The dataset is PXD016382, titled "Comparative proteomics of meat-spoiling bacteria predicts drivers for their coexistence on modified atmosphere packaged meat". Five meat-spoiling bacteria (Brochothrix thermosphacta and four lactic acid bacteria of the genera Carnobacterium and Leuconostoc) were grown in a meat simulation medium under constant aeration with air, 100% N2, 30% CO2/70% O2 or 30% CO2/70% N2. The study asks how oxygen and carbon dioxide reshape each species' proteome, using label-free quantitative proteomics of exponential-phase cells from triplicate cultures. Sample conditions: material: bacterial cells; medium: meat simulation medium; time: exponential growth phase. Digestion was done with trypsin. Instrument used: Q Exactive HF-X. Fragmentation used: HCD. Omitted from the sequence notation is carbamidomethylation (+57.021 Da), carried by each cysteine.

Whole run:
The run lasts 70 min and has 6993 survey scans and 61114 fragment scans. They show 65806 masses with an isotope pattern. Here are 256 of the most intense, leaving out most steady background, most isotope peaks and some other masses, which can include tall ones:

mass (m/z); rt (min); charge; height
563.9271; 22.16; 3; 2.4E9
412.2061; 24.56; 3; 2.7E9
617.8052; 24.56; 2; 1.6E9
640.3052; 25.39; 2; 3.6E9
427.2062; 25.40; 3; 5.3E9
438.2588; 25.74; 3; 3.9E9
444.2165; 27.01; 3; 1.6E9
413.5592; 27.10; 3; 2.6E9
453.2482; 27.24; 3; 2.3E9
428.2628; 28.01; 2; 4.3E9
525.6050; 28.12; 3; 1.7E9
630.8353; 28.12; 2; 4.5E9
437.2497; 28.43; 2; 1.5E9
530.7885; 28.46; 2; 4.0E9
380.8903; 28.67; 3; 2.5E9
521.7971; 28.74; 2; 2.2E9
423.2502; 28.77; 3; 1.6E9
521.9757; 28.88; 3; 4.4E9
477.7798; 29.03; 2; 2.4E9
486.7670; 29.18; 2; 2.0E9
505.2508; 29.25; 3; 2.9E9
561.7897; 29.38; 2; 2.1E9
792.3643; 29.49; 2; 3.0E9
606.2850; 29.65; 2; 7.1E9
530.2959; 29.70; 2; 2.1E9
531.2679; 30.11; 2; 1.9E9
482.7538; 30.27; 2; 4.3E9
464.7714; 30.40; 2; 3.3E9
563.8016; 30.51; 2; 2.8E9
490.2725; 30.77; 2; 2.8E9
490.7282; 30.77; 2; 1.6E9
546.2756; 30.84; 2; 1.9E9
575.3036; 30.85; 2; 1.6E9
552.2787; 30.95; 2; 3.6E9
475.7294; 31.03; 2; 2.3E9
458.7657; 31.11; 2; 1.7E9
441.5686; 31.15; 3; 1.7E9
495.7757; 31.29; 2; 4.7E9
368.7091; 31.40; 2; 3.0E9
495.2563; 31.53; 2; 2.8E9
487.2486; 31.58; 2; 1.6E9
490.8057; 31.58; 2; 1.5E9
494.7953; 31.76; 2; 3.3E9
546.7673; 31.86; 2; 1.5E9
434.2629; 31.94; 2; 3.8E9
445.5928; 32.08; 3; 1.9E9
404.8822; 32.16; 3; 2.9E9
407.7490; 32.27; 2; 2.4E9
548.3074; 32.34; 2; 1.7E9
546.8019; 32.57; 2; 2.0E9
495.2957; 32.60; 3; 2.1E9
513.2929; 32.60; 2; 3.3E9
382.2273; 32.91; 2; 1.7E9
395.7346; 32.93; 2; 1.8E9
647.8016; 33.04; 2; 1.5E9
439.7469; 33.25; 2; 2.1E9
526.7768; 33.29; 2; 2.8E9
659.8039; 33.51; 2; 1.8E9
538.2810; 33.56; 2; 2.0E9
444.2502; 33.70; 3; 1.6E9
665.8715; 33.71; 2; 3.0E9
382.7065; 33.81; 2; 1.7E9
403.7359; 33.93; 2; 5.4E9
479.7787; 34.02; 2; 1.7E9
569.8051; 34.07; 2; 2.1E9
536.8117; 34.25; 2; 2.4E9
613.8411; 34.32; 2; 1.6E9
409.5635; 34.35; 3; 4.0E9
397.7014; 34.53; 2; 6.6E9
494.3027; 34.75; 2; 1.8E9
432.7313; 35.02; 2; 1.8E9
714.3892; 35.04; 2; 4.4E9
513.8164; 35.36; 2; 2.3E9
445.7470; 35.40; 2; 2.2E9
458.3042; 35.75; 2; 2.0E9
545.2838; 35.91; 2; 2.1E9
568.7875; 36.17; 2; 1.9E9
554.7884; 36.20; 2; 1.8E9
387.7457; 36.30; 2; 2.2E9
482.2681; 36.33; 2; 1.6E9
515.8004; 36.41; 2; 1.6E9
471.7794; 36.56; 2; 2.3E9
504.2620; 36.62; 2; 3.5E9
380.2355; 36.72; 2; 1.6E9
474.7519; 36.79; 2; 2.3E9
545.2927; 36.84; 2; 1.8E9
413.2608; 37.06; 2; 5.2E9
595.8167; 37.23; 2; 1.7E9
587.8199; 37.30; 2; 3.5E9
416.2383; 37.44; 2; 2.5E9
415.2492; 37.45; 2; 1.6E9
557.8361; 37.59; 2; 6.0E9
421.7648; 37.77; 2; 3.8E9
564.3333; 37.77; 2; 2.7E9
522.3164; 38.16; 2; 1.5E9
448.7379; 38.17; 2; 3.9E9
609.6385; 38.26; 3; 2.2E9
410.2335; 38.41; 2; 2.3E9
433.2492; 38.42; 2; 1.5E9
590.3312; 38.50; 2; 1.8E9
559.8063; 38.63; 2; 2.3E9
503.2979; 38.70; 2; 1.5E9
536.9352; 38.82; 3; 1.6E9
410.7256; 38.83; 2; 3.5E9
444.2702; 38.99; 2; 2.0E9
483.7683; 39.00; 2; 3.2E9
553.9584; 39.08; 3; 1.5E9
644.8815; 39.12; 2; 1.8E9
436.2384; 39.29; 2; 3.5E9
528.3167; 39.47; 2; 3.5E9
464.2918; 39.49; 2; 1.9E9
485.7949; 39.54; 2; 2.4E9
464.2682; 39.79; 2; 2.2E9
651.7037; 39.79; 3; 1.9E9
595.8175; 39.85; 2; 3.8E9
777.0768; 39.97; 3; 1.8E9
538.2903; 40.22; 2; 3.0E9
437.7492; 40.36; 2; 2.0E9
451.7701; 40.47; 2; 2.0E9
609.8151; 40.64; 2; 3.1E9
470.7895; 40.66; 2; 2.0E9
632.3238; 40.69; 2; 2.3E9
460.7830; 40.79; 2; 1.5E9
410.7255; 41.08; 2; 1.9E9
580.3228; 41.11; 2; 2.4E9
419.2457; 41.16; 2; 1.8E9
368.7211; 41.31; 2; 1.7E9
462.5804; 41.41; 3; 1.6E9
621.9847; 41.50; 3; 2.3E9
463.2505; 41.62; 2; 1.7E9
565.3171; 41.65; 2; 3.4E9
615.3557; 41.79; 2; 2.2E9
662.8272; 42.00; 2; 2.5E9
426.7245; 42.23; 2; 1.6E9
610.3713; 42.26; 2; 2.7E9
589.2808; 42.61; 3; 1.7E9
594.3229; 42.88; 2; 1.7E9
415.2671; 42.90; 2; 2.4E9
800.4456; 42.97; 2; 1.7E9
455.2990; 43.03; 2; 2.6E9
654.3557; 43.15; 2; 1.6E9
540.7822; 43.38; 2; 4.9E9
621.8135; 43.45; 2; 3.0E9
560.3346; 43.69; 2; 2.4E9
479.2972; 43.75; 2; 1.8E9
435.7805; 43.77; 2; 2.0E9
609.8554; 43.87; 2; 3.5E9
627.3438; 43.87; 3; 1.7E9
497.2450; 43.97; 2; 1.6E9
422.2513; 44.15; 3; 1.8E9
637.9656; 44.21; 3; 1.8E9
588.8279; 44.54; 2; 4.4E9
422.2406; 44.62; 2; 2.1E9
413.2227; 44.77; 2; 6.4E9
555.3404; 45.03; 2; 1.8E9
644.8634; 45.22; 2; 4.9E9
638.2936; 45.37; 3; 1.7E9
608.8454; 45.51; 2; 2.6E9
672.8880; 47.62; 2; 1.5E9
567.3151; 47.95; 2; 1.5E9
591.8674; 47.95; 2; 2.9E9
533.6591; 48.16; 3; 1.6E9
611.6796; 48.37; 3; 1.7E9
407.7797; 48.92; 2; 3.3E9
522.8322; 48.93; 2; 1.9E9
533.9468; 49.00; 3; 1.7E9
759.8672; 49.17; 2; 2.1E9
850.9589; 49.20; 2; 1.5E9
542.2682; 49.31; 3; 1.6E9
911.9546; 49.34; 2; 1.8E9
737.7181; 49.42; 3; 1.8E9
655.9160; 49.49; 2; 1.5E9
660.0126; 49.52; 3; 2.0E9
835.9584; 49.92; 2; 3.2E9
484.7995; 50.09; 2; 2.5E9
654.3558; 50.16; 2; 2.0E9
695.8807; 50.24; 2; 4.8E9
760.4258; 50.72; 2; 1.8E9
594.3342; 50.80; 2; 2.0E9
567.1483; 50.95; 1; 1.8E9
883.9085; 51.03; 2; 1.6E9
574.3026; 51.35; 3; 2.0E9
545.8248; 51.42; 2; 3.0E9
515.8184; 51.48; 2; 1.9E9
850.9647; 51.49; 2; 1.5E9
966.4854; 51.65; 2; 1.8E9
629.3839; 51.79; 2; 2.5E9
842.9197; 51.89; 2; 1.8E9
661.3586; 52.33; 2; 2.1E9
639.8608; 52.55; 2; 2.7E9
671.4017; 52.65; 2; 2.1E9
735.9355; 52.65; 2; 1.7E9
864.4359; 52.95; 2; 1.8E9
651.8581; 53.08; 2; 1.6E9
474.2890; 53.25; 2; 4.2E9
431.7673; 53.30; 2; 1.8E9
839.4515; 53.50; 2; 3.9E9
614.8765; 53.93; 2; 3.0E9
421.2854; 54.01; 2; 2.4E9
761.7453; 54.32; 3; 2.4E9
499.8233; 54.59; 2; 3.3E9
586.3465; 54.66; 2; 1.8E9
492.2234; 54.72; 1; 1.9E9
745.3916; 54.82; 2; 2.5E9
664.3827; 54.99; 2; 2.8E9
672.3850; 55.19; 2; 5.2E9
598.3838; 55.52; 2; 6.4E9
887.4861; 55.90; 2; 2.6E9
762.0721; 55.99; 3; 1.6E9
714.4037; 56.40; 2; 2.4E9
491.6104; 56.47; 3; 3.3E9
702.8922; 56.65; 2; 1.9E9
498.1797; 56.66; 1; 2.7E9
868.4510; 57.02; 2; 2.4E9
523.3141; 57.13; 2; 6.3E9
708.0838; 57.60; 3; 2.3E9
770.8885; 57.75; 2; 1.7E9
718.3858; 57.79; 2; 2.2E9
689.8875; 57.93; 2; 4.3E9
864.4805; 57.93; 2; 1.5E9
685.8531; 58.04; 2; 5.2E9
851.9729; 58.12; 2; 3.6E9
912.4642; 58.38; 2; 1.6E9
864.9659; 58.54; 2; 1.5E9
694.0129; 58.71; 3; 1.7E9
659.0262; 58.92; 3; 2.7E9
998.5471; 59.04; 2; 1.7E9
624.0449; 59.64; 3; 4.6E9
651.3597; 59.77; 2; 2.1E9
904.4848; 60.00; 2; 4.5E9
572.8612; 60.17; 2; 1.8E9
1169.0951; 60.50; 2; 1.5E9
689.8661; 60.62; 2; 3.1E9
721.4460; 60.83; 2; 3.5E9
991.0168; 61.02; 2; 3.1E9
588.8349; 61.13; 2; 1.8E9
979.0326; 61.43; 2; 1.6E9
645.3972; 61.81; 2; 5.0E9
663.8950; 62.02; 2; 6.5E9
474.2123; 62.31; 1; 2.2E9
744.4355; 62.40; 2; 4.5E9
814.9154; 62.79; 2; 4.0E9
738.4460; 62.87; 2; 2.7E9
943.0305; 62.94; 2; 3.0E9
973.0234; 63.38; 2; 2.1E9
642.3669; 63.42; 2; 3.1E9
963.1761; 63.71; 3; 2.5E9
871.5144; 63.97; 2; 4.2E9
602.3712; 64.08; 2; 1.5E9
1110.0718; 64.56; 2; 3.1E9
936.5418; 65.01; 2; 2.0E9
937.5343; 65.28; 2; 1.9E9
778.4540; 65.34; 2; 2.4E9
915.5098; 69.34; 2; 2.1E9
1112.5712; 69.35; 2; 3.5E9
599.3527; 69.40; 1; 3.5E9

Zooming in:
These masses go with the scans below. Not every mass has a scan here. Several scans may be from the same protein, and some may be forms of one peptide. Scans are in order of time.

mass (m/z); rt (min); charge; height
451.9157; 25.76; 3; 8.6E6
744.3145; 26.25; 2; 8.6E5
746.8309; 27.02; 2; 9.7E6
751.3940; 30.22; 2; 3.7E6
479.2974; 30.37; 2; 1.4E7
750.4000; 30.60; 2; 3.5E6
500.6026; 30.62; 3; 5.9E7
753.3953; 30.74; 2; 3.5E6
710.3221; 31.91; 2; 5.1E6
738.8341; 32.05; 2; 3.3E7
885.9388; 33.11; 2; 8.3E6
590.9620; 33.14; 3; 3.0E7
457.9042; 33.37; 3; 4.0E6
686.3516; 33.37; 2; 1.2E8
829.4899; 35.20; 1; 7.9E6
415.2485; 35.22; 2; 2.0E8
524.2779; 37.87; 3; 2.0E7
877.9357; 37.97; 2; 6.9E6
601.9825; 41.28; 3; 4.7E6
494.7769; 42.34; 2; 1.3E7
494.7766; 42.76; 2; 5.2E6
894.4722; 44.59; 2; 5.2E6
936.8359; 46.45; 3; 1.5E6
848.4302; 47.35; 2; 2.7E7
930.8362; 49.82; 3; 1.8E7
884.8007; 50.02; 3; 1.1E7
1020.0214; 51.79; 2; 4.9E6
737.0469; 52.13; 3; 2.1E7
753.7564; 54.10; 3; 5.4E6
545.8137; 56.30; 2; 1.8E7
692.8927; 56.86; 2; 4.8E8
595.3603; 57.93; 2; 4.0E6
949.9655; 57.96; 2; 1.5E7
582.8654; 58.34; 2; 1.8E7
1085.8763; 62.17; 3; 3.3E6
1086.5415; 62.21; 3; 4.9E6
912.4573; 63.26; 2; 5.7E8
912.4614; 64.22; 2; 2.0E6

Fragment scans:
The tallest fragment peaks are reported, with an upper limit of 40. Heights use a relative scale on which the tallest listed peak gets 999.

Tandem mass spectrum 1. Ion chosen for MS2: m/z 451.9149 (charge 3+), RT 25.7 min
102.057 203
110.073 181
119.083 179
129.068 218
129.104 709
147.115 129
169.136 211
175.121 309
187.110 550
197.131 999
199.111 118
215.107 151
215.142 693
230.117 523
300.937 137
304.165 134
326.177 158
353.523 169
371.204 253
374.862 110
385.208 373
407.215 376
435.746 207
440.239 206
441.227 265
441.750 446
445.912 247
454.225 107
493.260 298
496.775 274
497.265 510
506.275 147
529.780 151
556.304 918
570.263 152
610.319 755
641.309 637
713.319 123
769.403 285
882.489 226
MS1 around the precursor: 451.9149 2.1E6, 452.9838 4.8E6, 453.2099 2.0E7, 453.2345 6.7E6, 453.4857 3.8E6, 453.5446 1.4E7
Annotation:
ion	m/z
y9²⁺	556.304
a2	215.142
y5	641.309
int TQ	230.117
y8-NH3²⁺	497.265
y7²⁺	441.750
y6²⁺	385.208
y1	175.121
y6	769.403
y8-H2O²⁺	496.775
y3	441.227
y9³⁺	371.204
precursor-H2O³⁺	445.912
y7	882.489
a1	102.057
imm H	110.073
b3-H2O	326.177
y4	570.263
y2	304.165
Best match: EITQLKAEHER
Est. probability: 0.99

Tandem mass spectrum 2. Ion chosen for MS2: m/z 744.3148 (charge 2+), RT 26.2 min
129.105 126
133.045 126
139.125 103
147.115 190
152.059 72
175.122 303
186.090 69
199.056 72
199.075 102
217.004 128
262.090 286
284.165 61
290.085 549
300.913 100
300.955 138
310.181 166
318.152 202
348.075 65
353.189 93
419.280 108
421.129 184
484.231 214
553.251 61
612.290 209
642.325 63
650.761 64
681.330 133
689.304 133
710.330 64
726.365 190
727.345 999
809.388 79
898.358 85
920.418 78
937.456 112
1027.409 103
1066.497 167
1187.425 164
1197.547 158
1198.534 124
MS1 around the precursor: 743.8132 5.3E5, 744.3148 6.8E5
Annotation: no assignments
Best match: no peptide assigned

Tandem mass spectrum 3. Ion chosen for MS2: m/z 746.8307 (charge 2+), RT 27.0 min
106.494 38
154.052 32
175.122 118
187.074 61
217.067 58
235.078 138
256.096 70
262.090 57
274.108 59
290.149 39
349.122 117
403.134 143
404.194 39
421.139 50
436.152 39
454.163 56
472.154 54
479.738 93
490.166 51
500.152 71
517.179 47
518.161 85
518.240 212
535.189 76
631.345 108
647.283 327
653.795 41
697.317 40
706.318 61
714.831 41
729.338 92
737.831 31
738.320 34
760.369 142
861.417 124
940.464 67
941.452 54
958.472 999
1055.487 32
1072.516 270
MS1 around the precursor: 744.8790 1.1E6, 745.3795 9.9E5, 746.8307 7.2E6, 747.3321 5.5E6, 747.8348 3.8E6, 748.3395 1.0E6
Annotation:
ion	m/z
y8	958.472
y5	647.283
y9	1072.516
y4	518.240
b4-H2O	403.134
y6	760.369
int SM[Oxidation]	235.078
y7	861.417
y1	175.122
int SM[Oxidation]N	349.122
y8²⁺	479.738
b5-NH3	518.161
b5	535.189
b3-H2O	256.096
y8-H2O	940.464
b2	187.074
b3	274.108
int SM[Oxidation]-H2O	217.067
int M[Oxidation]N	262.090
y8-NH3	941.452
b5-H2O	517.179
precursor-CH4SO²⁺	714.831
y11²⁺	653.795
y3	404.194
y2	290.149
precursor-NH3²⁺	738.320
y9-NH3	1055.487
precursor-H2O²⁺	737.831
Best match: GESM[Oxidation]NPTLENNDR
Est. probability: 0.99

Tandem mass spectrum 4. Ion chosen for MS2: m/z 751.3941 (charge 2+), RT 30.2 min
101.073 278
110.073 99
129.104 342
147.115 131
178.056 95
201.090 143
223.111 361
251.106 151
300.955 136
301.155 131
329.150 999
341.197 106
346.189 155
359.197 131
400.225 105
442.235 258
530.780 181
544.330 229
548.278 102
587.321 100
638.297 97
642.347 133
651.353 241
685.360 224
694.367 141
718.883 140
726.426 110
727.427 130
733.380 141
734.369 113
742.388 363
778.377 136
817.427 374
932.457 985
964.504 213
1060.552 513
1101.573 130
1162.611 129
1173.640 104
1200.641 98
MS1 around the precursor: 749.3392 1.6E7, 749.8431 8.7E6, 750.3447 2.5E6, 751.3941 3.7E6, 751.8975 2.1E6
Annotation:
ion	m/z
b3	329.150
y9	932.457
y10	1060.552
y8	817.427
b7	742.388
imm Q	101.073
b4	442.235
y12²⁺	651.353
y5	544.330
b6	685.360
y10²⁺	530.780
y3	346.189
b2	201.090
y12-H2O²⁺	642.347
a3	301.155
y11	1173.640
y11²⁺	587.321
Best match: AEQIKN[Deamidated]GTDVVGNR
Est. probability: 0.99

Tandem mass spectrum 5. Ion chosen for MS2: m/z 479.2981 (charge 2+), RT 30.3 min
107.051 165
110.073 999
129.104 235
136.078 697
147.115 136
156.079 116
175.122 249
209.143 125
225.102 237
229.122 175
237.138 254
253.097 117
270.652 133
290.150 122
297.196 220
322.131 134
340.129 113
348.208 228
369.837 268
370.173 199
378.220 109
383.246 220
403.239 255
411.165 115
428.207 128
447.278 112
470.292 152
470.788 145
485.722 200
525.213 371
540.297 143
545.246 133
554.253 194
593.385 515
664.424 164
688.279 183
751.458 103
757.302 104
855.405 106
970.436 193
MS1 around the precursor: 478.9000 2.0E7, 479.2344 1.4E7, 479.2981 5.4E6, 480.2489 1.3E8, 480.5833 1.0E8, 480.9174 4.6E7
Annotation:
ion	m/z
precursor-H2O²⁺	470.292
y1	147.115
b4	428.207
Best match: QALDAALKK
Est. probability: 0.90

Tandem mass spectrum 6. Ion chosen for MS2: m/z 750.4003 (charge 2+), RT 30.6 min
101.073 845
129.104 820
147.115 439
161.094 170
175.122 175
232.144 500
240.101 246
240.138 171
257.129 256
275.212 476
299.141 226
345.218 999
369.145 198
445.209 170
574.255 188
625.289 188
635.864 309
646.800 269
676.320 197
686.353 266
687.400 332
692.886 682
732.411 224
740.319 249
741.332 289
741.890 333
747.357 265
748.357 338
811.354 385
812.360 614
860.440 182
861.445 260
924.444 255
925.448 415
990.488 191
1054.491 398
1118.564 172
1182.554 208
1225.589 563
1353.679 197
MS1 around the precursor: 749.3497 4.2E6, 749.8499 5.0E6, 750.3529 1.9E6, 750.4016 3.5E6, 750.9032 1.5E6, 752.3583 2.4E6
Annotation:
ion	m/z
y1-H2O	129.104
y11²⁺	692.886
b10	1225.589
y2	275.212
y1	147.115
precursor-NH3²⁺	741.890
y10²⁺	635.864
a3	299.141
b11	1353.679
Best match: DNPELREEIEKK
Est. probability: 0.85
Close rivals: something unlisted, probability 0.15
Probable second peptide in the scan: TSQQELADM[Oxidation]M[Oxidation]VGR (2+), giving y1 175.122, y2 232.144, b4 445.209, b5 574.255, y5 625.289, y6 740.319, y7 811.354, y8 924.444

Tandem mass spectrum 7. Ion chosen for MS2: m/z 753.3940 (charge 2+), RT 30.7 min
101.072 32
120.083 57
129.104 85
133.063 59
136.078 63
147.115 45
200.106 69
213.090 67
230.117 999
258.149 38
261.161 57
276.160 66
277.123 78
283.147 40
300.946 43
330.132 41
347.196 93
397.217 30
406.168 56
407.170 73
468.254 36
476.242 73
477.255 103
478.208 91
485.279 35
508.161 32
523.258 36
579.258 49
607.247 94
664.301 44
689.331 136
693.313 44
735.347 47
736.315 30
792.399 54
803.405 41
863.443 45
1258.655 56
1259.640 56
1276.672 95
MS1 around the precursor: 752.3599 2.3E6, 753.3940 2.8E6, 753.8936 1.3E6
Annotation:
ion	m/z
y2	230.117
b12	1276.672
b2	200.106
y2-NH3	213.090
imm Y	136.078
y1	133.063
b12-H2O	1258.655
b12-NH3	1259.640
int PTYSSQ	664.301
b3-H2O	283.147
b5-NH3	468.254
b5	485.279
a1	101.072
b4-NH3	397.217
Best match: QATIAKPTYSSQPN
Est. probability: 0.85
Close rivals: something unlisted, probability 0.15

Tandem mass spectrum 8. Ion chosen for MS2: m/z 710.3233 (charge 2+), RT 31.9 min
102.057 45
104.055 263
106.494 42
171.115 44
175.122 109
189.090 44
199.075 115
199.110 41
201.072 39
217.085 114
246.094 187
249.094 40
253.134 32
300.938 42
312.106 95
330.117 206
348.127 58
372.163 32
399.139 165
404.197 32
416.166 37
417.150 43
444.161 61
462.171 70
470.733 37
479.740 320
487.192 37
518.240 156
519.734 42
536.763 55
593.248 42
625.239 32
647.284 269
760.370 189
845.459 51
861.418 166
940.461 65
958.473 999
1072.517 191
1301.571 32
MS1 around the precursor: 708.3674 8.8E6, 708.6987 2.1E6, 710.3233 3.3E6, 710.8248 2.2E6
Relative to scan 3, this peptide measures about 73.01 Da lighter. Recurring here: scan 3's y3, y4, y5, y6, y7, y8, y8²⁺ and y9. Moved by the same mass: that scan's b5 to 462.171 (b4 here).
Annotation:
ion	m/z
y8	958.473
y8²⁺	479.740
y5	647.284
imm M	104.055
b3-H2O	330.117
y9	1072.517
y6	760.370
int MN	246.094
y7	861.418
y4	518.240
b2-H2O	199.075
b2	217.085
y1	175.122
b4	462.171
y8-H2O	940.461
b4-H2O	444.161
b3	348.127
y9²⁺	536.763
a1	102.057
a2	189.090
int PT-CO	171.115
int PT	199.110
y8-H2O²⁺	470.733
y3	404.197
Best match: ESMNPTLENNDR
Est. probability: 0.99

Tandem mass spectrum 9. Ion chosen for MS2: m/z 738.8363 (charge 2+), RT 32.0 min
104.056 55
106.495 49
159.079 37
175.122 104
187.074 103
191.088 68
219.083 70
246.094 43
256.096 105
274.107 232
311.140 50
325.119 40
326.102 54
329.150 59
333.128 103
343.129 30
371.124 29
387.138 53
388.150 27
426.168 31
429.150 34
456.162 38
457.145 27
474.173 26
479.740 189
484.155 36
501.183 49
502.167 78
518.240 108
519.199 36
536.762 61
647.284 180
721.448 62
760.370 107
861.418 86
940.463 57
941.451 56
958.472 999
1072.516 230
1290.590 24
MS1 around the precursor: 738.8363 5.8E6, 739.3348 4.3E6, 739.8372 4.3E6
Against scan 3, this peptide measures about 15.99 Da lighter. The peaks in common include that scan's y1, y4, y5, y6, y7, y8, y8²⁺ and y9. Shifted by that mass: scan 3's b5 to 519.199.
Annotation:
ion	m/z
y8	958.472
b3	274.107
y9	1072.516
y8²⁺	479.740
y5	647.284
y4	518.240
y6	760.370
b3-H2O	256.096
y1	175.122
int SMN	333.128
b2	187.074
y7	861.418
b5-NH3	502.167
int SM	219.083
int SM-CO	191.088
y9²⁺	536.762
y8-H2O	940.463
y8-NH3	941.451
imm M	104.056
b4-H2O	387.138
b5-H2O	501.183
int MN	246.094
a2	159.079
b5	519.199
y11	1290.590
Best match: GESMNPTLENNDR
Est. probability: 0.99

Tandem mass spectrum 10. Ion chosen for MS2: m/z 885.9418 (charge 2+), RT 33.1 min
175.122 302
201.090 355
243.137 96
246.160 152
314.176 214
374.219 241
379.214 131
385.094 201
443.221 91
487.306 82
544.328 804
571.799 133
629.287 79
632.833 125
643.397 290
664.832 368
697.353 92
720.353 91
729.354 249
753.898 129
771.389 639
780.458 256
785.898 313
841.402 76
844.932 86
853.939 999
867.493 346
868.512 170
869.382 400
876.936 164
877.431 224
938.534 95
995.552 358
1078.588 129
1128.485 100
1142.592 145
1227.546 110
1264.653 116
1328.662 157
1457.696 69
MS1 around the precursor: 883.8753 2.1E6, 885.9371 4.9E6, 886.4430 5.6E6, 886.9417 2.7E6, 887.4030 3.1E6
Annotation:
ion	m/z
precursor-CH4SO²⁺	853.939
y5	544.328
y13²⁺	664.832
y10	995.552
b2	201.090
y8	867.493
y15²⁺	785.898
y1	175.122
y6	643.397
y7	780.458
y14²⁺	729.354
y3	374.219
precursor-NH3²⁺	877.431
b3	314.176
precursor-H2O²⁺	876.936
y13	1328.662
y2	246.160
y11	1142.592
y11²⁺	571.799
y11-CH4SO	1078.588
y15-CH4SO²⁺	753.898
y13-CH4SO²⁺	632.833
y13-CH4SO	1264.653
b12	1227.546
b11	1128.485
int EI	243.137
y9	938.534
y14-CH4SO²⁺	697.353
b4	443.221
y14-H2O²⁺	720.353
y4	487.306
b6	629.287
y14	1457.696
Best match: AEIEGEM[Oxidation]GASHVGLQAR
Est. probability: 0.99

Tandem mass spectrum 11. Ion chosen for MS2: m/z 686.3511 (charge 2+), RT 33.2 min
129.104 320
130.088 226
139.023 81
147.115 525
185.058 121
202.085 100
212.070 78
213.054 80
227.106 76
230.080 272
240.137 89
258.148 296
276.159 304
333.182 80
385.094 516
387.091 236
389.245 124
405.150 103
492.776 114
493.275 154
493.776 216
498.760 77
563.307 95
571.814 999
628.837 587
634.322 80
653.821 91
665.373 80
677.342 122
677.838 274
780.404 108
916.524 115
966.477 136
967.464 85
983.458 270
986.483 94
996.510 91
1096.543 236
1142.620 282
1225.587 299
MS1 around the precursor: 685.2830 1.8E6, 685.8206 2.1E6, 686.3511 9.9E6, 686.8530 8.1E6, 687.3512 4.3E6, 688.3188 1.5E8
Compared with scan 6, the neutral mass is about 128.10 Da lighter. The peaks in common include scan 6's b10 and y1. Shifted by that mass, divided by the ion's charge: scan 6's y10²⁺ to 571.814 (y9²⁺ here), y11²⁺ to 628.837 (y10²⁺ here).
Annotation:
ion	m/z
y9²⁺	571.814
y10²⁺	628.837
y1	147.115
y1-H2O	129.104
y2	276.159
b10	1225.587
y2-H2O	258.148
y9	1142.620
precursor-NH3²⁺	677.838
b2	230.080
b8	983.458
b9	1096.543
y1-NH3	130.088
y3	389.245
precursor-H2O²⁺	677.342
y7	916.524
a2	202.085
y9-NH3²⁺	563.307
b2-NH3	213.054
b2-H2O	212.070
int PE	227.106
Best match: DNPELREEIEK
Est. probability: 0.99

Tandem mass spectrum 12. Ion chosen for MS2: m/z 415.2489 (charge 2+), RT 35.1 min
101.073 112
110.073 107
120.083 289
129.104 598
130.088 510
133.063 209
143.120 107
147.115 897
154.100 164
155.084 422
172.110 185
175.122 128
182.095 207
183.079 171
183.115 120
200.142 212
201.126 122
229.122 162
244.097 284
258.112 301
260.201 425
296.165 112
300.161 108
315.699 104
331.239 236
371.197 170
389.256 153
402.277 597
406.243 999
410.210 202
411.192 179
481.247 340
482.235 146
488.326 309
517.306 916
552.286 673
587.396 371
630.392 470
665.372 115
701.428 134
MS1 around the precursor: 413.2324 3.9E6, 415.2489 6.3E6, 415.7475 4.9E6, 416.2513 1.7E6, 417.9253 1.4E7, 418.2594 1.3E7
Annotation:
ion	m/z
precursor-H2O²⁺	406.243
y5	517.306
y1	147.115
b6-H2O	552.286
y1-H2O	129.104
y4	402.277
y1-NH3	130.088
y6	630.392
y2	260.201
b5-H2O	481.247
int DAA	258.112
y3	331.239
b2-H2O	182.095
b4-H2O	410.210
a2	172.110
b4-NH3	411.192
b2-NH3	183.079
int ALDA	371.197
int LD	229.122
b5-NH3	482.235
y7	701.428
int LD-CO	201.126
b7-H2O	665.372
b3-NH3	296.165
a1	101.073
int ALD	300.161
y6²⁺	315.699
Best match: QALDAALK
Est. probability: 0.98

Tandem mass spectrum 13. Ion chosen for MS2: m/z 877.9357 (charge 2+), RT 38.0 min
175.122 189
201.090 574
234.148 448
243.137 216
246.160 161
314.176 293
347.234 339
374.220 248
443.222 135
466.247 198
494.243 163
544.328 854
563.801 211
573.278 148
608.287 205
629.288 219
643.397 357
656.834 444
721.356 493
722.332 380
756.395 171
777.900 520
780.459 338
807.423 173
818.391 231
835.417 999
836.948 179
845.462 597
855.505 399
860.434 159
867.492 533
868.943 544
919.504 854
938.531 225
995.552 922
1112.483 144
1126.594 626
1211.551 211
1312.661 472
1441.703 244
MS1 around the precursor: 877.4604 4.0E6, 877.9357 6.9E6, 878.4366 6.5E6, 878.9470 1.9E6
Against scan 10, this peptide measures about 16.01 Da lighter. The peaks in common include scan 10's y2, y3, y5, y6, y7, y8, y9 and y10. Shifted by that mass, divided by the ion's charge: that scan's b11 to 1112.483, b12 to 1211.551, y11 to 1126.594, y11²⁺ to 563.801, y13 to 1312.661.
Annotation:
ion	m/z
y10	995.552
y5	544.328
y11	1126.594
b2	201.090
precursor-H2O²⁺	868.943
y8	867.492
y15²⁺	777.900
y14²⁺	721.356
y13	1312.661
y13²⁺	656.834
y6	643.397
y7	780.459
b3	314.176
y3	374.220
y14	1441.703
y9	938.531
b6	629.288
y11²⁺	563.801
b12	1211.551
y1	175.122
y2	246.160
b11	1112.483
b4	443.222
Best match: AEIEGEMGASHVGLQAR
Est. probability: 0.90
Probable second peptide in the scan: IENHNNIPTM[Oxidation]NILSK (2+), giving y2 234.148, b2 243.137, y3 347.234, b4 494.243, b5 608.287, b6 722.332, b7 835.417, y8 919.504

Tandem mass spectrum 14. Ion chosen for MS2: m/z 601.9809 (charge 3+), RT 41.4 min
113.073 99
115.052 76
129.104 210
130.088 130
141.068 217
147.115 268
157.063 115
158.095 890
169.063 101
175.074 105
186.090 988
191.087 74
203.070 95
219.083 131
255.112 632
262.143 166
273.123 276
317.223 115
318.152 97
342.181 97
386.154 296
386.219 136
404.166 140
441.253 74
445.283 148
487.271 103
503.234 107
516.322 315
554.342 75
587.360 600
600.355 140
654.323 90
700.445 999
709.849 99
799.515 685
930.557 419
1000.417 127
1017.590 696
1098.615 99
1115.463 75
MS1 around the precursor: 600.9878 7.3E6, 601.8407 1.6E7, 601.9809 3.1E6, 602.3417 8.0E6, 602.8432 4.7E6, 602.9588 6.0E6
Annotation:
ion	m/z
y1-NH3	158.095
y6	600.355
y4	386.219
y5	487.271
b13²⁺	709.849
Best match: EKVGVM[Oxidation]FGNPEITPGGR
Est. probability: 0.60
Close rivals: something unlisted, probability 0.40

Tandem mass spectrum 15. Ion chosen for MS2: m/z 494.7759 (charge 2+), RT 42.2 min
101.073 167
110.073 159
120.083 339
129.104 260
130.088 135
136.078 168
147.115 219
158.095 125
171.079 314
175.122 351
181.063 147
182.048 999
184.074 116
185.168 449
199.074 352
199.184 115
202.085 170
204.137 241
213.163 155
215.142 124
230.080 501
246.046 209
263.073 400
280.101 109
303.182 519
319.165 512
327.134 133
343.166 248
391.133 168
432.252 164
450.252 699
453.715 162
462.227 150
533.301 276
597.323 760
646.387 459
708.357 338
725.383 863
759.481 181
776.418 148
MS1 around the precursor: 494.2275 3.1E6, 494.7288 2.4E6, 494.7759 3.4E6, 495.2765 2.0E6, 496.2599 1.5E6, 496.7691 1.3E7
Annotation:
ion	m/z
y3	319.165
b2	230.080
y6	646.387
y5	533.301
y1-H2O	129.104
b3	343.166
y2	204.137
y1	147.115
a2	202.085
y4	432.252
y1-NH3	130.088
Best match: NDILTIN[Deamidated]GK
Est. probability: 0.99

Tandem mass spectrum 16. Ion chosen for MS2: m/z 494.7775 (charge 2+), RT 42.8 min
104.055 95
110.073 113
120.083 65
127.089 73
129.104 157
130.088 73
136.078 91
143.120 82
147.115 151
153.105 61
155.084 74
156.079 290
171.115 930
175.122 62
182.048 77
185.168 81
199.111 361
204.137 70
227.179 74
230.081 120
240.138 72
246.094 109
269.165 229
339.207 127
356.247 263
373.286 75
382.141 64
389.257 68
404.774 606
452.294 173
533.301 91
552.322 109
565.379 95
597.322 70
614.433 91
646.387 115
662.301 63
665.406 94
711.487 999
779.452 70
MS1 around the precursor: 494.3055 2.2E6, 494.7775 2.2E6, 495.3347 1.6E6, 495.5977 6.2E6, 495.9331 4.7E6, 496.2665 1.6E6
The same precursor as scan 15. Shared peaks include that scan's b2, y1, y2, y5 and y6.
Annotation:
ion	m/z
y1-H2O	129.104
y1	147.115
b2	230.081
y6	646.387
y5	533.301
y1-NH3	130.088
y2	204.137
Best match: NDILTIN[Deamidated]GK
Est. probability: 0.80
Close rivals: something unlisted, probability 0.20

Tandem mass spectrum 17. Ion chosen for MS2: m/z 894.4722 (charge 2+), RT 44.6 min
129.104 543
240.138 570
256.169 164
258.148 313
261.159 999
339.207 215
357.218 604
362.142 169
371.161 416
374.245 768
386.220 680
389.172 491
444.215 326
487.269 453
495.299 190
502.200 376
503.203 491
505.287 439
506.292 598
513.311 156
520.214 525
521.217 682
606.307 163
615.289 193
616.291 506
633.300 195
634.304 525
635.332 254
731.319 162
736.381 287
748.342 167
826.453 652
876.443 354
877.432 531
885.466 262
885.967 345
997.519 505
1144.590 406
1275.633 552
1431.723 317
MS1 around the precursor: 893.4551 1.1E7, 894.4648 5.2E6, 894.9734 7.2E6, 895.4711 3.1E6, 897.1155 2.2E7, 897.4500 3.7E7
Annotation:
ion	m/z
y4	386.220
y8	826.453
b3	357.218
b2-H2O	240.138
y12	1275.633
y10	997.519
y5	487.269
y11	1144.590
precursor-H2O²⁺ isotope	885.967
y14	1431.723
b2	258.148
precursor-H2O²⁺	885.466
b3-H2O	339.207
b5-H2O	495.299
int VGV	256.169
b5	513.311
Best match: EKVGVMFGNPEITPGGR
Est. probability: 0.99

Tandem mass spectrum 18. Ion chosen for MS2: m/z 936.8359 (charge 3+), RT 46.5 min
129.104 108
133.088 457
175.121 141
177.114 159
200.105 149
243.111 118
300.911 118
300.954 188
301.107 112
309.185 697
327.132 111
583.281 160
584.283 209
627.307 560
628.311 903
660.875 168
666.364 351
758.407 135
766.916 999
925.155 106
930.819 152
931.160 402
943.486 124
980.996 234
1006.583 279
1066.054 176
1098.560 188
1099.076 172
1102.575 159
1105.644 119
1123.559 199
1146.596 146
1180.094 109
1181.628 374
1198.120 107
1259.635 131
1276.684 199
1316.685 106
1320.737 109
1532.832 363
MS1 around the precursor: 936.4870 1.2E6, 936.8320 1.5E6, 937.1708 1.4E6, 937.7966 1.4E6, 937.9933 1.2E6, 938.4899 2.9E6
Compared with scan 7, the neutral mass is about 1302.71 Da heavier. Recurring here: scan 7's b2 and b12. Moved by the same mass: that scan's y2 to 1532.832 (y13 here).
Annotation:
ion	m/z
y13²⁺	766.916
precursor-NH3³⁺	931.160
y13	1532.832
y8	1006.583
b12	1276.684
y19²⁺	1098.560
y11²⁺	660.875
precursor-H2O³⁺	930.819
b2	200.105
y1	175.121
y13-NH3²⁺	758.407
b12-NH3	1259.635
b18-H2O²⁺	943.486
y9	1105.644
int PN[Deamidated]N	327.132
y11	1320.737
y21²⁺	1198.120
Best match: QATIAKPTYSSQPN[Deamidated]NTVTNFDILKR
Est. probability: 0.90

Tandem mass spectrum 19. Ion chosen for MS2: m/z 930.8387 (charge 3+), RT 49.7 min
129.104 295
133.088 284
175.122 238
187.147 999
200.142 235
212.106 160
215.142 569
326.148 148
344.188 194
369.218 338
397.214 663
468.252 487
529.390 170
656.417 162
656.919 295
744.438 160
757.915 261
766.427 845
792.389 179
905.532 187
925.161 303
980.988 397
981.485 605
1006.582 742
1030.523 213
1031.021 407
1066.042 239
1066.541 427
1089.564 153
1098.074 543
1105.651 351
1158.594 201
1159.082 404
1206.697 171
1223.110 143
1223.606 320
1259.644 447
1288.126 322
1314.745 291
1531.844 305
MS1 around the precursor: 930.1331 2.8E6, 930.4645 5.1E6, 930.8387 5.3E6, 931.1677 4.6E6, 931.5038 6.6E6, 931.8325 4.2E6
Relative to scan 18, this peptide measures about 17.99 Da lighter. The peaks in common include that scan's y1, y8 and y9.
Annotation:
ion	m/z
int TI-CO	187.147
y13²⁺	766.427
y8	1006.582
b4	397.214
int TI	215.142
y19²⁺	1098.074
b5	468.252
b12	1259.644
y9	1105.651
a4	369.218
y13	1531.844
precursor-NH3³⁺	925.161
y13-NH3²⁺	757.915
y1	175.122
y3-NH3²⁺	200.142
y7	905.532
y10	1206.697
y4	529.390
int PN	212.106
y19-NH3²⁺	1089.564
int PNN	326.148
Best match: [Gln->pyro-Glu]-QATIAKPTYSSQPNNTVTNFDILKR
Est. probability: 0.90

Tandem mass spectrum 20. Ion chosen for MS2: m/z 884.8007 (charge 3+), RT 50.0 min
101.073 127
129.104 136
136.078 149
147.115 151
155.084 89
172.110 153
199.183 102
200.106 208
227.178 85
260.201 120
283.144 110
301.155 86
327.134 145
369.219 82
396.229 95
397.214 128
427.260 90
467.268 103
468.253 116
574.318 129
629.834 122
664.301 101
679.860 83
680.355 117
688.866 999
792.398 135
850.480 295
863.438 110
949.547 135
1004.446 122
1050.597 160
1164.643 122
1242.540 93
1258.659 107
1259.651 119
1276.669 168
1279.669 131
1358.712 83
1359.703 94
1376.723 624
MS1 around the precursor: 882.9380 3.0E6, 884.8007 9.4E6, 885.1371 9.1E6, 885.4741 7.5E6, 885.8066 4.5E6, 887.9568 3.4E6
Against scan 18, the neutral mass is about 156.11 Da lighter. The peaks in common include that scan's b2 and b12. Moved by the same mass, divided by the ion's charge: scan 18's y8 to 850.480 (y7 here), y9 to 949.547 (y8 here), y11 to 1164.643 (y10 here), y13 to 1376.723 (y12 here), y13²⁺ to 688.866 (y12²⁺ here).
Annotation:
ion	m/z
y12²⁺	688.866
y12	1376.723
y7	850.480
b2	200.106
b12	1276.669
y9	1050.597
a2	172.110
y1	147.115
imm Y	136.078
int PN[Deamidated]N	327.134
y1-H2O	129.104
y8	949.547
y11	1279.669
b4-NH3	397.214
a1	101.073
b12-H2O²⁺	629.834
y10	1164.643
y2	260.201
b12-NH3	1259.651
y12-NH3²⁺	680.355
b5-NH3	468.253
b3-H2O	283.144
b12-H2O	1258.659
b5-H2O	467.268
int IL-CO	199.183
int PTYSSQ	664.301
b4-H2O	396.229
y12-NH3	1359.703
b3	301.155
int IL	227.178
y12-H2O	1358.712
y12-H2O²⁺	679.860
Best match: QATIAKPTYSSQPN[Deamidated]NTVTNFDILK
Est. probability: 0.75
Close rivals: QATIAKPTYSSQPNN[Deamidated]TVTNFDILK, probability 0.15
The peaks do not settle the modification site.

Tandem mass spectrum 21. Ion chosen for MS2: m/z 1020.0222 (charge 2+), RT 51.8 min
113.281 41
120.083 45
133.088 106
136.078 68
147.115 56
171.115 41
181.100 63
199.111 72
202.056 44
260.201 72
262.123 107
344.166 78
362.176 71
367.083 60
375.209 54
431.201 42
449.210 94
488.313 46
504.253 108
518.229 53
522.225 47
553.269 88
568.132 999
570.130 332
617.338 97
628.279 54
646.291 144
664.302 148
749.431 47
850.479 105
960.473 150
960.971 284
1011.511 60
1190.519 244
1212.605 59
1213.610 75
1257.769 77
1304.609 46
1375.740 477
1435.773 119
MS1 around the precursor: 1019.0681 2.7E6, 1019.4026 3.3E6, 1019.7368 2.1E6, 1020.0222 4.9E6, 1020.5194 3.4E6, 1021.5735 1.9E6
Annotation:
ion	m/z
y12	1375.740
b6	664.302
b6-H2O	646.291
y7	850.479
b4	449.210
b3-H2O	344.166
y2	260.201
b2	199.111
b3	362.176
imm Y	136.078
b2-H2O	181.100
precursor-NH3²⁺	1011.511
y1	147.115
b5-H2O	518.229
y6	749.431
y4	488.313
imm F	120.083
b4-H2O	431.201
a2	171.115
Best match: PTYSSQPNNTVTNFDILK
Est. probability: 0.99

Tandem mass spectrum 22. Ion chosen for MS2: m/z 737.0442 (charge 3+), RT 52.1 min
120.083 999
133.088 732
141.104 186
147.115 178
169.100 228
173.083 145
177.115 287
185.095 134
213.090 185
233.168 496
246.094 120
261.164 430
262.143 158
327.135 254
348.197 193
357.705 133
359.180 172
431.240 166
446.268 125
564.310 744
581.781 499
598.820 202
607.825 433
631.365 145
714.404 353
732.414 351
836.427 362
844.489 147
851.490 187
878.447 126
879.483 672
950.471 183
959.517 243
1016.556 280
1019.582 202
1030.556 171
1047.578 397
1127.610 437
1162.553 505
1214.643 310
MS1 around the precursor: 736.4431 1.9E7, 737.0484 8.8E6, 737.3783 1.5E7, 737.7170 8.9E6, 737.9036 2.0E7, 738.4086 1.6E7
Annotation:
ion	m/z
imm F	120.083
b10-NH3²⁺	564.310
b7	879.483
y10	1162.553
y10²⁺	581.781
b10-NH3	1127.610
b9	1047.578
y7	836.427
b6-H2O	714.404
b6	732.414
int PDN	327.135
b8-NH3	959.517
int PA	169.100
a9	1019.582
int VTF	348.197
a7	851.490
int PA-CO	141.104
int PD	213.090
y8	950.471
y1	147.115
b9-NH3	1030.556
b7-H2O²⁺	431.240
b5	631.365
int PS	185.095
b6-H2O²⁺	357.705
Best match: RFDIVTFPAPDNPSENYVK
Est. probability: 0.90

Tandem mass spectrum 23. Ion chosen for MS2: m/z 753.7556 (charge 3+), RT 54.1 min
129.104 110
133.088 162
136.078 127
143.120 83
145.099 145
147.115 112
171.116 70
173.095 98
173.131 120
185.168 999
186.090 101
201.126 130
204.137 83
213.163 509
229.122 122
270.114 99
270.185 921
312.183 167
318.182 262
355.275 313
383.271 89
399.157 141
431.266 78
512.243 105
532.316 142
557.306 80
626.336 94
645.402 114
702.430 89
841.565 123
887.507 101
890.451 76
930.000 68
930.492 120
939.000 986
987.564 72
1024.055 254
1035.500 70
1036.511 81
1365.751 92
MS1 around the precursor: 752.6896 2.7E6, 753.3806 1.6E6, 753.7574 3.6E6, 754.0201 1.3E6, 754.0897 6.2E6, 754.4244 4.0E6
Annotation:
ion	m/z
a2	185.168
y17²⁺	939.000
b3	270.185
b2	213.163
a4	355.275
y3	318.182
y19²⁺	1024.055
y5	532.316
int PGDE	399.157
int IS	201.126
imm Y	136.078
int DI	229.122
int IS-CO	173.131
y17-NH3²⁺	930.492
y6	645.402
y1	147.115
y1-H2O	129.104
int PGDEI	512.243
int PGD	270.114
y12	1365.751
b4	383.271
int IG-CO	143.120
y2	204.137
y4	431.266
y9	987.564
int IG	171.116
y17-H2O²⁺	930.000
Best match: VIGLPGDEISYKNDILTINGK
Est. probability: 0.99

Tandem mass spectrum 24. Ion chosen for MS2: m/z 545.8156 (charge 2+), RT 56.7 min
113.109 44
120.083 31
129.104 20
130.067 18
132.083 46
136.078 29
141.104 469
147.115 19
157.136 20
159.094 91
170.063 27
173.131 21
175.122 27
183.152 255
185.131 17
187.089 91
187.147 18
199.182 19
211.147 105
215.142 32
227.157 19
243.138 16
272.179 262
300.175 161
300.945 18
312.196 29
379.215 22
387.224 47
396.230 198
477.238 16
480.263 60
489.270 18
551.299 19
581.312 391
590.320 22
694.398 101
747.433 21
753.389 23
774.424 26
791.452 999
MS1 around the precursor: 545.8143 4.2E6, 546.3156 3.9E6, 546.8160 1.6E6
Annotation:
ion	m/z
y7	791.452
y5	581.312
a2	272.179
int PI-CO	183.152
y7²⁺	396.230
b2	300.175
int PI	211.147
y6	694.398
imm W	159.094
y4	480.263
y7-H2O²⁺	387.224
int IT	215.142
imm F	120.083
int PIT	312.196
y1	175.122
y7-NH3	774.424
y3	379.215
y8²⁺	489.270
int IT-CO	187.147
Best match: IWPITTFGR
Est. probability: 0.99

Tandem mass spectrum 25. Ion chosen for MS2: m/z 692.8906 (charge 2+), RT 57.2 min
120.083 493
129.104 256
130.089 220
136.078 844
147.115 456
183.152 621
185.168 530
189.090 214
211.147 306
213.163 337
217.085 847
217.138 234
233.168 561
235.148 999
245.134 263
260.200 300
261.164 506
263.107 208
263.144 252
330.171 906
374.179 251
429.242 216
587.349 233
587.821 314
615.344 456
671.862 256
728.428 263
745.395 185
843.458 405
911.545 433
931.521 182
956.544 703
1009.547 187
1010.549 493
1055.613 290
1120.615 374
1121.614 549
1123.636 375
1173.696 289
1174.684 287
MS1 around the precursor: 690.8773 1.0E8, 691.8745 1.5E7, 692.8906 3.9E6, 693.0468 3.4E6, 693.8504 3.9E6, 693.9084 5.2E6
Annotation:
ion	m/z
b3	330.171
b2	217.085
y8	956.544
y1	147.115
y5	615.344
y7	843.458
y9	1055.613
y6	728.428
y1-H2O	129.104
y1-NH3	130.089
b4	429.242
a2	189.090
Best match: SEIVLDLPEIEK
Est. probability: 0.50
Close rivals: SELVLDLPEIEK, probability 0.50
Leucine and isoleucine cannot be told apart here.

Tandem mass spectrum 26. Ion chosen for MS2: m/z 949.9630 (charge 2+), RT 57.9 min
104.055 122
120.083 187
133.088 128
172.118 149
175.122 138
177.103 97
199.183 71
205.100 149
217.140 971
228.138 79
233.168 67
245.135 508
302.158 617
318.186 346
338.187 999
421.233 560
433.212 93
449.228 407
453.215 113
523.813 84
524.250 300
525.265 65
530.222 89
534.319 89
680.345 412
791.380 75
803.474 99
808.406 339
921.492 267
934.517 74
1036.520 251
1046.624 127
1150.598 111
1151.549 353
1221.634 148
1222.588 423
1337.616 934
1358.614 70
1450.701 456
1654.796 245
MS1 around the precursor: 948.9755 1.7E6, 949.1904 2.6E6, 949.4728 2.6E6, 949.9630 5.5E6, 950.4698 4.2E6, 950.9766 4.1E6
Annotation:
ion	m/z
y2	338.187
a2	217.140
y12	1337.616
b3	302.158
a4	421.233
b2	245.135
y13	1450.701
y11	1222.588
y6	680.345
b4	449.228
y10	1151.549
int IGF	318.186
y7	808.406
y4	524.250
y8	921.492
y9	1036.520
y15	1654.796
imm F	120.083
int GF	205.100
y1	175.122
imm M	104.055
y3	453.215
int GF-CO	177.103
int GFID	433.212
int GVA	228.138
y7-NH3	791.380
Best match: MIGFIDADDIQGVADYR
Est. probability: 0.99

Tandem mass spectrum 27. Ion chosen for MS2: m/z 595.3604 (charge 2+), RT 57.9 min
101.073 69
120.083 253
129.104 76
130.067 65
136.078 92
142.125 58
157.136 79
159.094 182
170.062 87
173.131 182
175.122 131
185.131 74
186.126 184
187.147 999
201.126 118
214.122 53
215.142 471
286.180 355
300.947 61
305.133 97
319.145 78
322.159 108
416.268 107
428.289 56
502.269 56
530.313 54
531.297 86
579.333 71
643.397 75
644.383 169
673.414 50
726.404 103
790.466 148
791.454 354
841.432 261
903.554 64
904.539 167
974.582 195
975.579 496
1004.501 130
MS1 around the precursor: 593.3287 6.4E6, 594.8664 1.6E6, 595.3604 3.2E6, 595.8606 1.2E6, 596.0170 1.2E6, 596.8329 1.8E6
Annotation:
ion	m/z
a2	187.147
y8	975.579
b2	215.142
b3	286.180
y6	791.454
imm F	120.083
y5	644.383
y7	904.539
y1	175.122
y3	416.268
y4	531.297
int IA-CO	157.136
int IA	185.131
imm Q	101.073
Best match: TIALFIN[Deamidated]QIR
Est. probability: 0.90
Close rivals: TIAIFIN[Deamidated]QIR, probability 0.10
Leucine and isoleucine cannot be told apart here.

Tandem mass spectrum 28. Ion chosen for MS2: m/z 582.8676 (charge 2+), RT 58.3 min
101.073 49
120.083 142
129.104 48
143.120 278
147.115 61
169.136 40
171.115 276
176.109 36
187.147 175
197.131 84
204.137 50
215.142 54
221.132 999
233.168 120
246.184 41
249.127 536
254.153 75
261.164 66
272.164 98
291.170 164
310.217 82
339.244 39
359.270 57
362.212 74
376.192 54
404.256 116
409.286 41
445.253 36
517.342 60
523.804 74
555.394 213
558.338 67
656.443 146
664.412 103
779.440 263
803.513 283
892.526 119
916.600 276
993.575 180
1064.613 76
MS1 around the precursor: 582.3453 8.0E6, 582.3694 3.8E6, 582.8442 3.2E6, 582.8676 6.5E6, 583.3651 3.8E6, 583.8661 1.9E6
Annotation:
ion	m/z
a2	221.132
b2	249.127
y7	803.513
y8	916.600
y5	555.394
y6	656.443
imm F	120.083
int FI-CO	233.168
int PV	197.131
int PVI	310.217
b3	362.212
int FI	261.164
y1	147.115
y3	359.270
y1-H2O	129.104
y2	246.184
int PVIV	409.286
int PV-CO	169.136
int FTPV	445.253
Best match: TFIFTPVIVK
Est. probability: 0.90
Probable second peptide in the scan: VATLDFLLSGK (2+), giving b2 171.115, y2 204.137, b3 272.164, y3 291.170, y4 404.256, y5 517.342, y6 664.412, y7 779.440, y8 892.526, y9 993.575, y10 1064.613

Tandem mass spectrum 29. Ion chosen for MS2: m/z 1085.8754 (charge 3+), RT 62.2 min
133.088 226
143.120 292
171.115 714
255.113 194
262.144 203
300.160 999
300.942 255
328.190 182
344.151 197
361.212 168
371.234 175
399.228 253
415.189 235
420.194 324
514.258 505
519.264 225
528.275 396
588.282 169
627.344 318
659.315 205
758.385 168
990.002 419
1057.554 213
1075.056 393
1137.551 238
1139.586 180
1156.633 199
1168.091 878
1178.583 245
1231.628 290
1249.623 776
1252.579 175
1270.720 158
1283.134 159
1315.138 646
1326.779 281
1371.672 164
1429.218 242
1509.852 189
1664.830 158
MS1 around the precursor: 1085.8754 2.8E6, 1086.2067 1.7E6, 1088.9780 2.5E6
Annotation:
ion	m/z
b3	300.160
y22²⁺	1168.091
y23²⁺	1249.623
b2	171.115
y24²⁺	1315.138
b5	514.258
y18²⁺	990.002
y20²⁺	1075.056
b6	627.344
a2	143.120
b4	399.228
y26²⁺	1429.218
y10	1137.551
int AEVD	415.189
y2	262.144
int EVD	344.151
int VDI	328.190
y21²⁺	1139.586
a4	371.234
y11	1252.579
b7	758.385
y3	361.212
y25²⁺	1371.672
y24-CH4SO²⁺	1283.134
y15	1664.830
Best match: VAEVDIMYGEGISQVGELLDM[Oxidation]GSEKDIVDK
Est. probability: 0.90

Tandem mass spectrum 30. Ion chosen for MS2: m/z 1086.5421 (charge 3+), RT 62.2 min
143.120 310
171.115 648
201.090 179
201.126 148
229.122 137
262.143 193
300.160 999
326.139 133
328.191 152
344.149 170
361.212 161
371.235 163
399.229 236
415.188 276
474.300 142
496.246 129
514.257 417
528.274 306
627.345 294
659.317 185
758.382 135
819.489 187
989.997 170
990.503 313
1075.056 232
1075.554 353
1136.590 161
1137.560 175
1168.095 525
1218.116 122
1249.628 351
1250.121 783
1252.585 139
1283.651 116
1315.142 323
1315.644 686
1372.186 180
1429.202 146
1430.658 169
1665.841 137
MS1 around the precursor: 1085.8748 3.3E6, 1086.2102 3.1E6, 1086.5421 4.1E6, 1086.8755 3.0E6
Annotation:
ion	m/z
b3	300.160
y23²⁺ isotope	1250.121
y24²⁺ isotope	1315.644
b2	171.115
y22²⁺	1168.095
b5	514.257
y20²⁺ isotope	1075.554
y23²⁺	1249.628
y24²⁺	1315.142
y18²⁺ isotope	990.503
a2	143.120
b6	627.345
int AEVD	415.188
b4	399.229
y20²⁺	1075.056
y2	262.143
int AE	201.090
y10	1137.560
y18²⁺	989.997
int EVD	344.149
a4	371.235
y3	361.212
int VDI	328.191
int IS	201.126
y26²⁺	1429.202
y4	474.300
y11	1252.585
int EV	229.122
b7	758.382
int EVD-H2O	326.139
b5-H2O	496.246
Best match: VAEVDIMYGEGISQVGELLDM[Oxidation]GSEKDIVDK via the M+2 peak
Est. probability: 0.90

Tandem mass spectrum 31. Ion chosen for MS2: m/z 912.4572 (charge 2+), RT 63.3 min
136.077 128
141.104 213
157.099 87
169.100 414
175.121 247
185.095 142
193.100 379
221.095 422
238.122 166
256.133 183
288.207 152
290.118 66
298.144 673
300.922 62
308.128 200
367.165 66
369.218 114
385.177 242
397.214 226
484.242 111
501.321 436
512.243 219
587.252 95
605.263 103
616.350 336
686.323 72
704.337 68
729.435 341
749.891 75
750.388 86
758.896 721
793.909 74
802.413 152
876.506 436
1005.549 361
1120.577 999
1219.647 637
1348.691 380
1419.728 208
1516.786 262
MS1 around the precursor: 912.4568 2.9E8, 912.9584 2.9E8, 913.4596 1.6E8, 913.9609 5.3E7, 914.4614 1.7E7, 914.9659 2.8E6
Annotation:
ion	m/z
y9	1120.577
y13²⁺	758.896
int PAE	298.144
y10	1219.647
y7	876.506
y4	501.321
b2	221.095
int PA	169.100
y11	1348.691
a2	193.100
y8	1005.549
y6	729.435
y5	616.350
y13	1516.786
y1	175.121
int SPAE	385.177
int PAEV	397.214
int PAEVD	512.243
int PA-CO	141.104
y12	1419.728
b3	308.128
int SPA	256.133
int SPA-H2O	238.122
y14²⁺	802.413
y2	288.207
int SP	185.095
imm Y	136.077
b6	605.263
b6-H2O	587.252
int SP-CO	157.099
y13-NH3²⁺	750.388
y13-H2O²⁺	749.891
b7-H2O	686.323
b7	704.337
b3-H2O	290.118
Best match: GYSPAEVDEFLDNVIR
Est. probability: 0.99

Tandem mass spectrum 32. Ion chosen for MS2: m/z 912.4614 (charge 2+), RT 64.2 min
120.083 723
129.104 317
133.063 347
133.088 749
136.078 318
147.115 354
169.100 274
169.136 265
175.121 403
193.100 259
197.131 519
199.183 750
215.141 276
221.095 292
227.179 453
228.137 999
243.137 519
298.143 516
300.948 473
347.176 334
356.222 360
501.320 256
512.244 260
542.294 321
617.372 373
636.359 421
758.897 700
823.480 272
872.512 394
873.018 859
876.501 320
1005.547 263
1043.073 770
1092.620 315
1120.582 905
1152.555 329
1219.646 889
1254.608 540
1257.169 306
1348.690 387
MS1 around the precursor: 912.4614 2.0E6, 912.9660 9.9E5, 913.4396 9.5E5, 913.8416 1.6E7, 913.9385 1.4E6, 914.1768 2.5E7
Same precursor as scan 31. Recurring here: scan 31's y1, y4, y7, y8, y9, y10, y11 and y13²⁺.
Annotation:
ion	m/z
y9	1120.582
y10	1219.646
imm F	120.083
y13²⁺	758.897
int PAE	298.143
y1	175.121
y11	1348.690
y7	876.501
imm Y	136.078
b2	221.095
y8	1005.547
int PAEVD	512.244
a2	193.100
y4	501.320
Best match: GYSPAEVDEFLDNVIR
Est. probability: 0.99

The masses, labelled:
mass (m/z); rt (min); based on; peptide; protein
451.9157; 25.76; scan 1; EITQLKAEHER; gpsB
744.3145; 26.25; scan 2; unlabelled; -
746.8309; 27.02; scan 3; GESM[Oxidation]NPTLENNDR; lepB
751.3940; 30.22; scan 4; AEQIKN[Deamidated]GTDVVGNR; recA
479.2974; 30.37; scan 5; QALDAALKK; recA
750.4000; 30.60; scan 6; DNPELREEIEKK; recA
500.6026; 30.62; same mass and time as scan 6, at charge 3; DNPELREEIEKK; recA
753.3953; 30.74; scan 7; QATIAKPTYSSQPN; gpsB
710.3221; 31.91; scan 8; ESMNPTLENNDR; lepB
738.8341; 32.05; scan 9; GESMNPTLENNDR; lepB
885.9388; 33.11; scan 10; AEIEGEM[Oxidation]GASHVGLQAR; recA
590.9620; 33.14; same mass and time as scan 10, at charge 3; AEIEGEM[Oxidation]GASHVGLQAR; recA
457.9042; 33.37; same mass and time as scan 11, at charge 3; DNPELREEIEK; recA
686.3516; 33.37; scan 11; DNPELREEIEK; recA
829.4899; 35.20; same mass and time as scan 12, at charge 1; QALDAALK; recA
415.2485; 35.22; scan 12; QALDAALK; recA
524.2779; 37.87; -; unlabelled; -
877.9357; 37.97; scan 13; AEIEGEMGASHVGLQAR; recA
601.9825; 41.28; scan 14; EKVGVM[Oxidation]FGNPEITPGGR (uncertain); recA, if the peptide is right
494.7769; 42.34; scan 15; NDILTIN[Deamidated]GK; lepB
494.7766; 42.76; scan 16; NDILTIN[Deamidated]GK (uncertain); lepB, if the peptide is right
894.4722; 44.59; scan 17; EKVGVMFGNPEITPGGR; recA
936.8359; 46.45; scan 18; QATIAKPTYSSQPN[Deamidated]NTVTNFDILKR; gpsB
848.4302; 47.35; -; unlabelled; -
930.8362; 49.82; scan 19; [Gln->pyro-Glu]-QATIAKPTYSSQPNNTVTNFDILKR; gpsB
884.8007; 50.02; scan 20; QATIAKPTYSSQPN[Deamidated]NTVTNFDILK (site uncertain); gpsB
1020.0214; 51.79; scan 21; PTYSSQPNNTVTNFDILK; gpsB
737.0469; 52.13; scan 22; RFDIVTFPAPDNPSENYVK; lepB
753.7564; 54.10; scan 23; VIGLPGDEISYKNDILTINGK; lepB
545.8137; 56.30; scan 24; IWPITTFGR; lepB
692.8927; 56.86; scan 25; SEIVLDLPEIEK (I or L uncertain); recA
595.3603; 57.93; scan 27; TIALFIN[Deamidated]QIR; recA
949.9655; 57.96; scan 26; MIGFIDADDIQGVADYR; lepB
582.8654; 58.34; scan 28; TFIFTPVIVK; lepB
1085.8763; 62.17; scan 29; VAEVDIMYGEGISQVGELLDM[Oxidation]GSEKDIVDK; recA
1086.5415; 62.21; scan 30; VAEVDIMYGEGISQVGELLDM[Oxidation]GSEKDIVDK via the M+2 peak; recA
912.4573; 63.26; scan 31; GYSPAEVDEFLDNVIR; gpsB
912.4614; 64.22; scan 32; GYSPAEVDEFLDNVIR; gpsB

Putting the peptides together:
- Scans 1, 7, 18, 19, 20, 21, 31 and 32: 6 peptides of Cell cycle protein GpsB (gpsB, A0A2R8A0F2). These scans cover residues 22-37, 45-55 and 66-90 of its 109 residues.
- Scans 3, 8, 9, 15, 22, 23, 24, 26 and 28: 8 peptides of Signal peptidase I (lepB, A0A2R8A1E7). These scans cover residues 41-63, 74-92, 94-114 and 169-194 of its 199 residues. Scan 16 may belong here too.
- Scans 4, 5, 6, 10, 11, 12, 13, 17, 25, 27, 29 and 30: 10 peptides of Protein RecA (recA, A0A2R8A241). These scans cover residues 7-15, 152-168, 186-212, 227-240, 256-285, 310-321 and 353-364 of its 364 residues. Scan 14 may belong here too.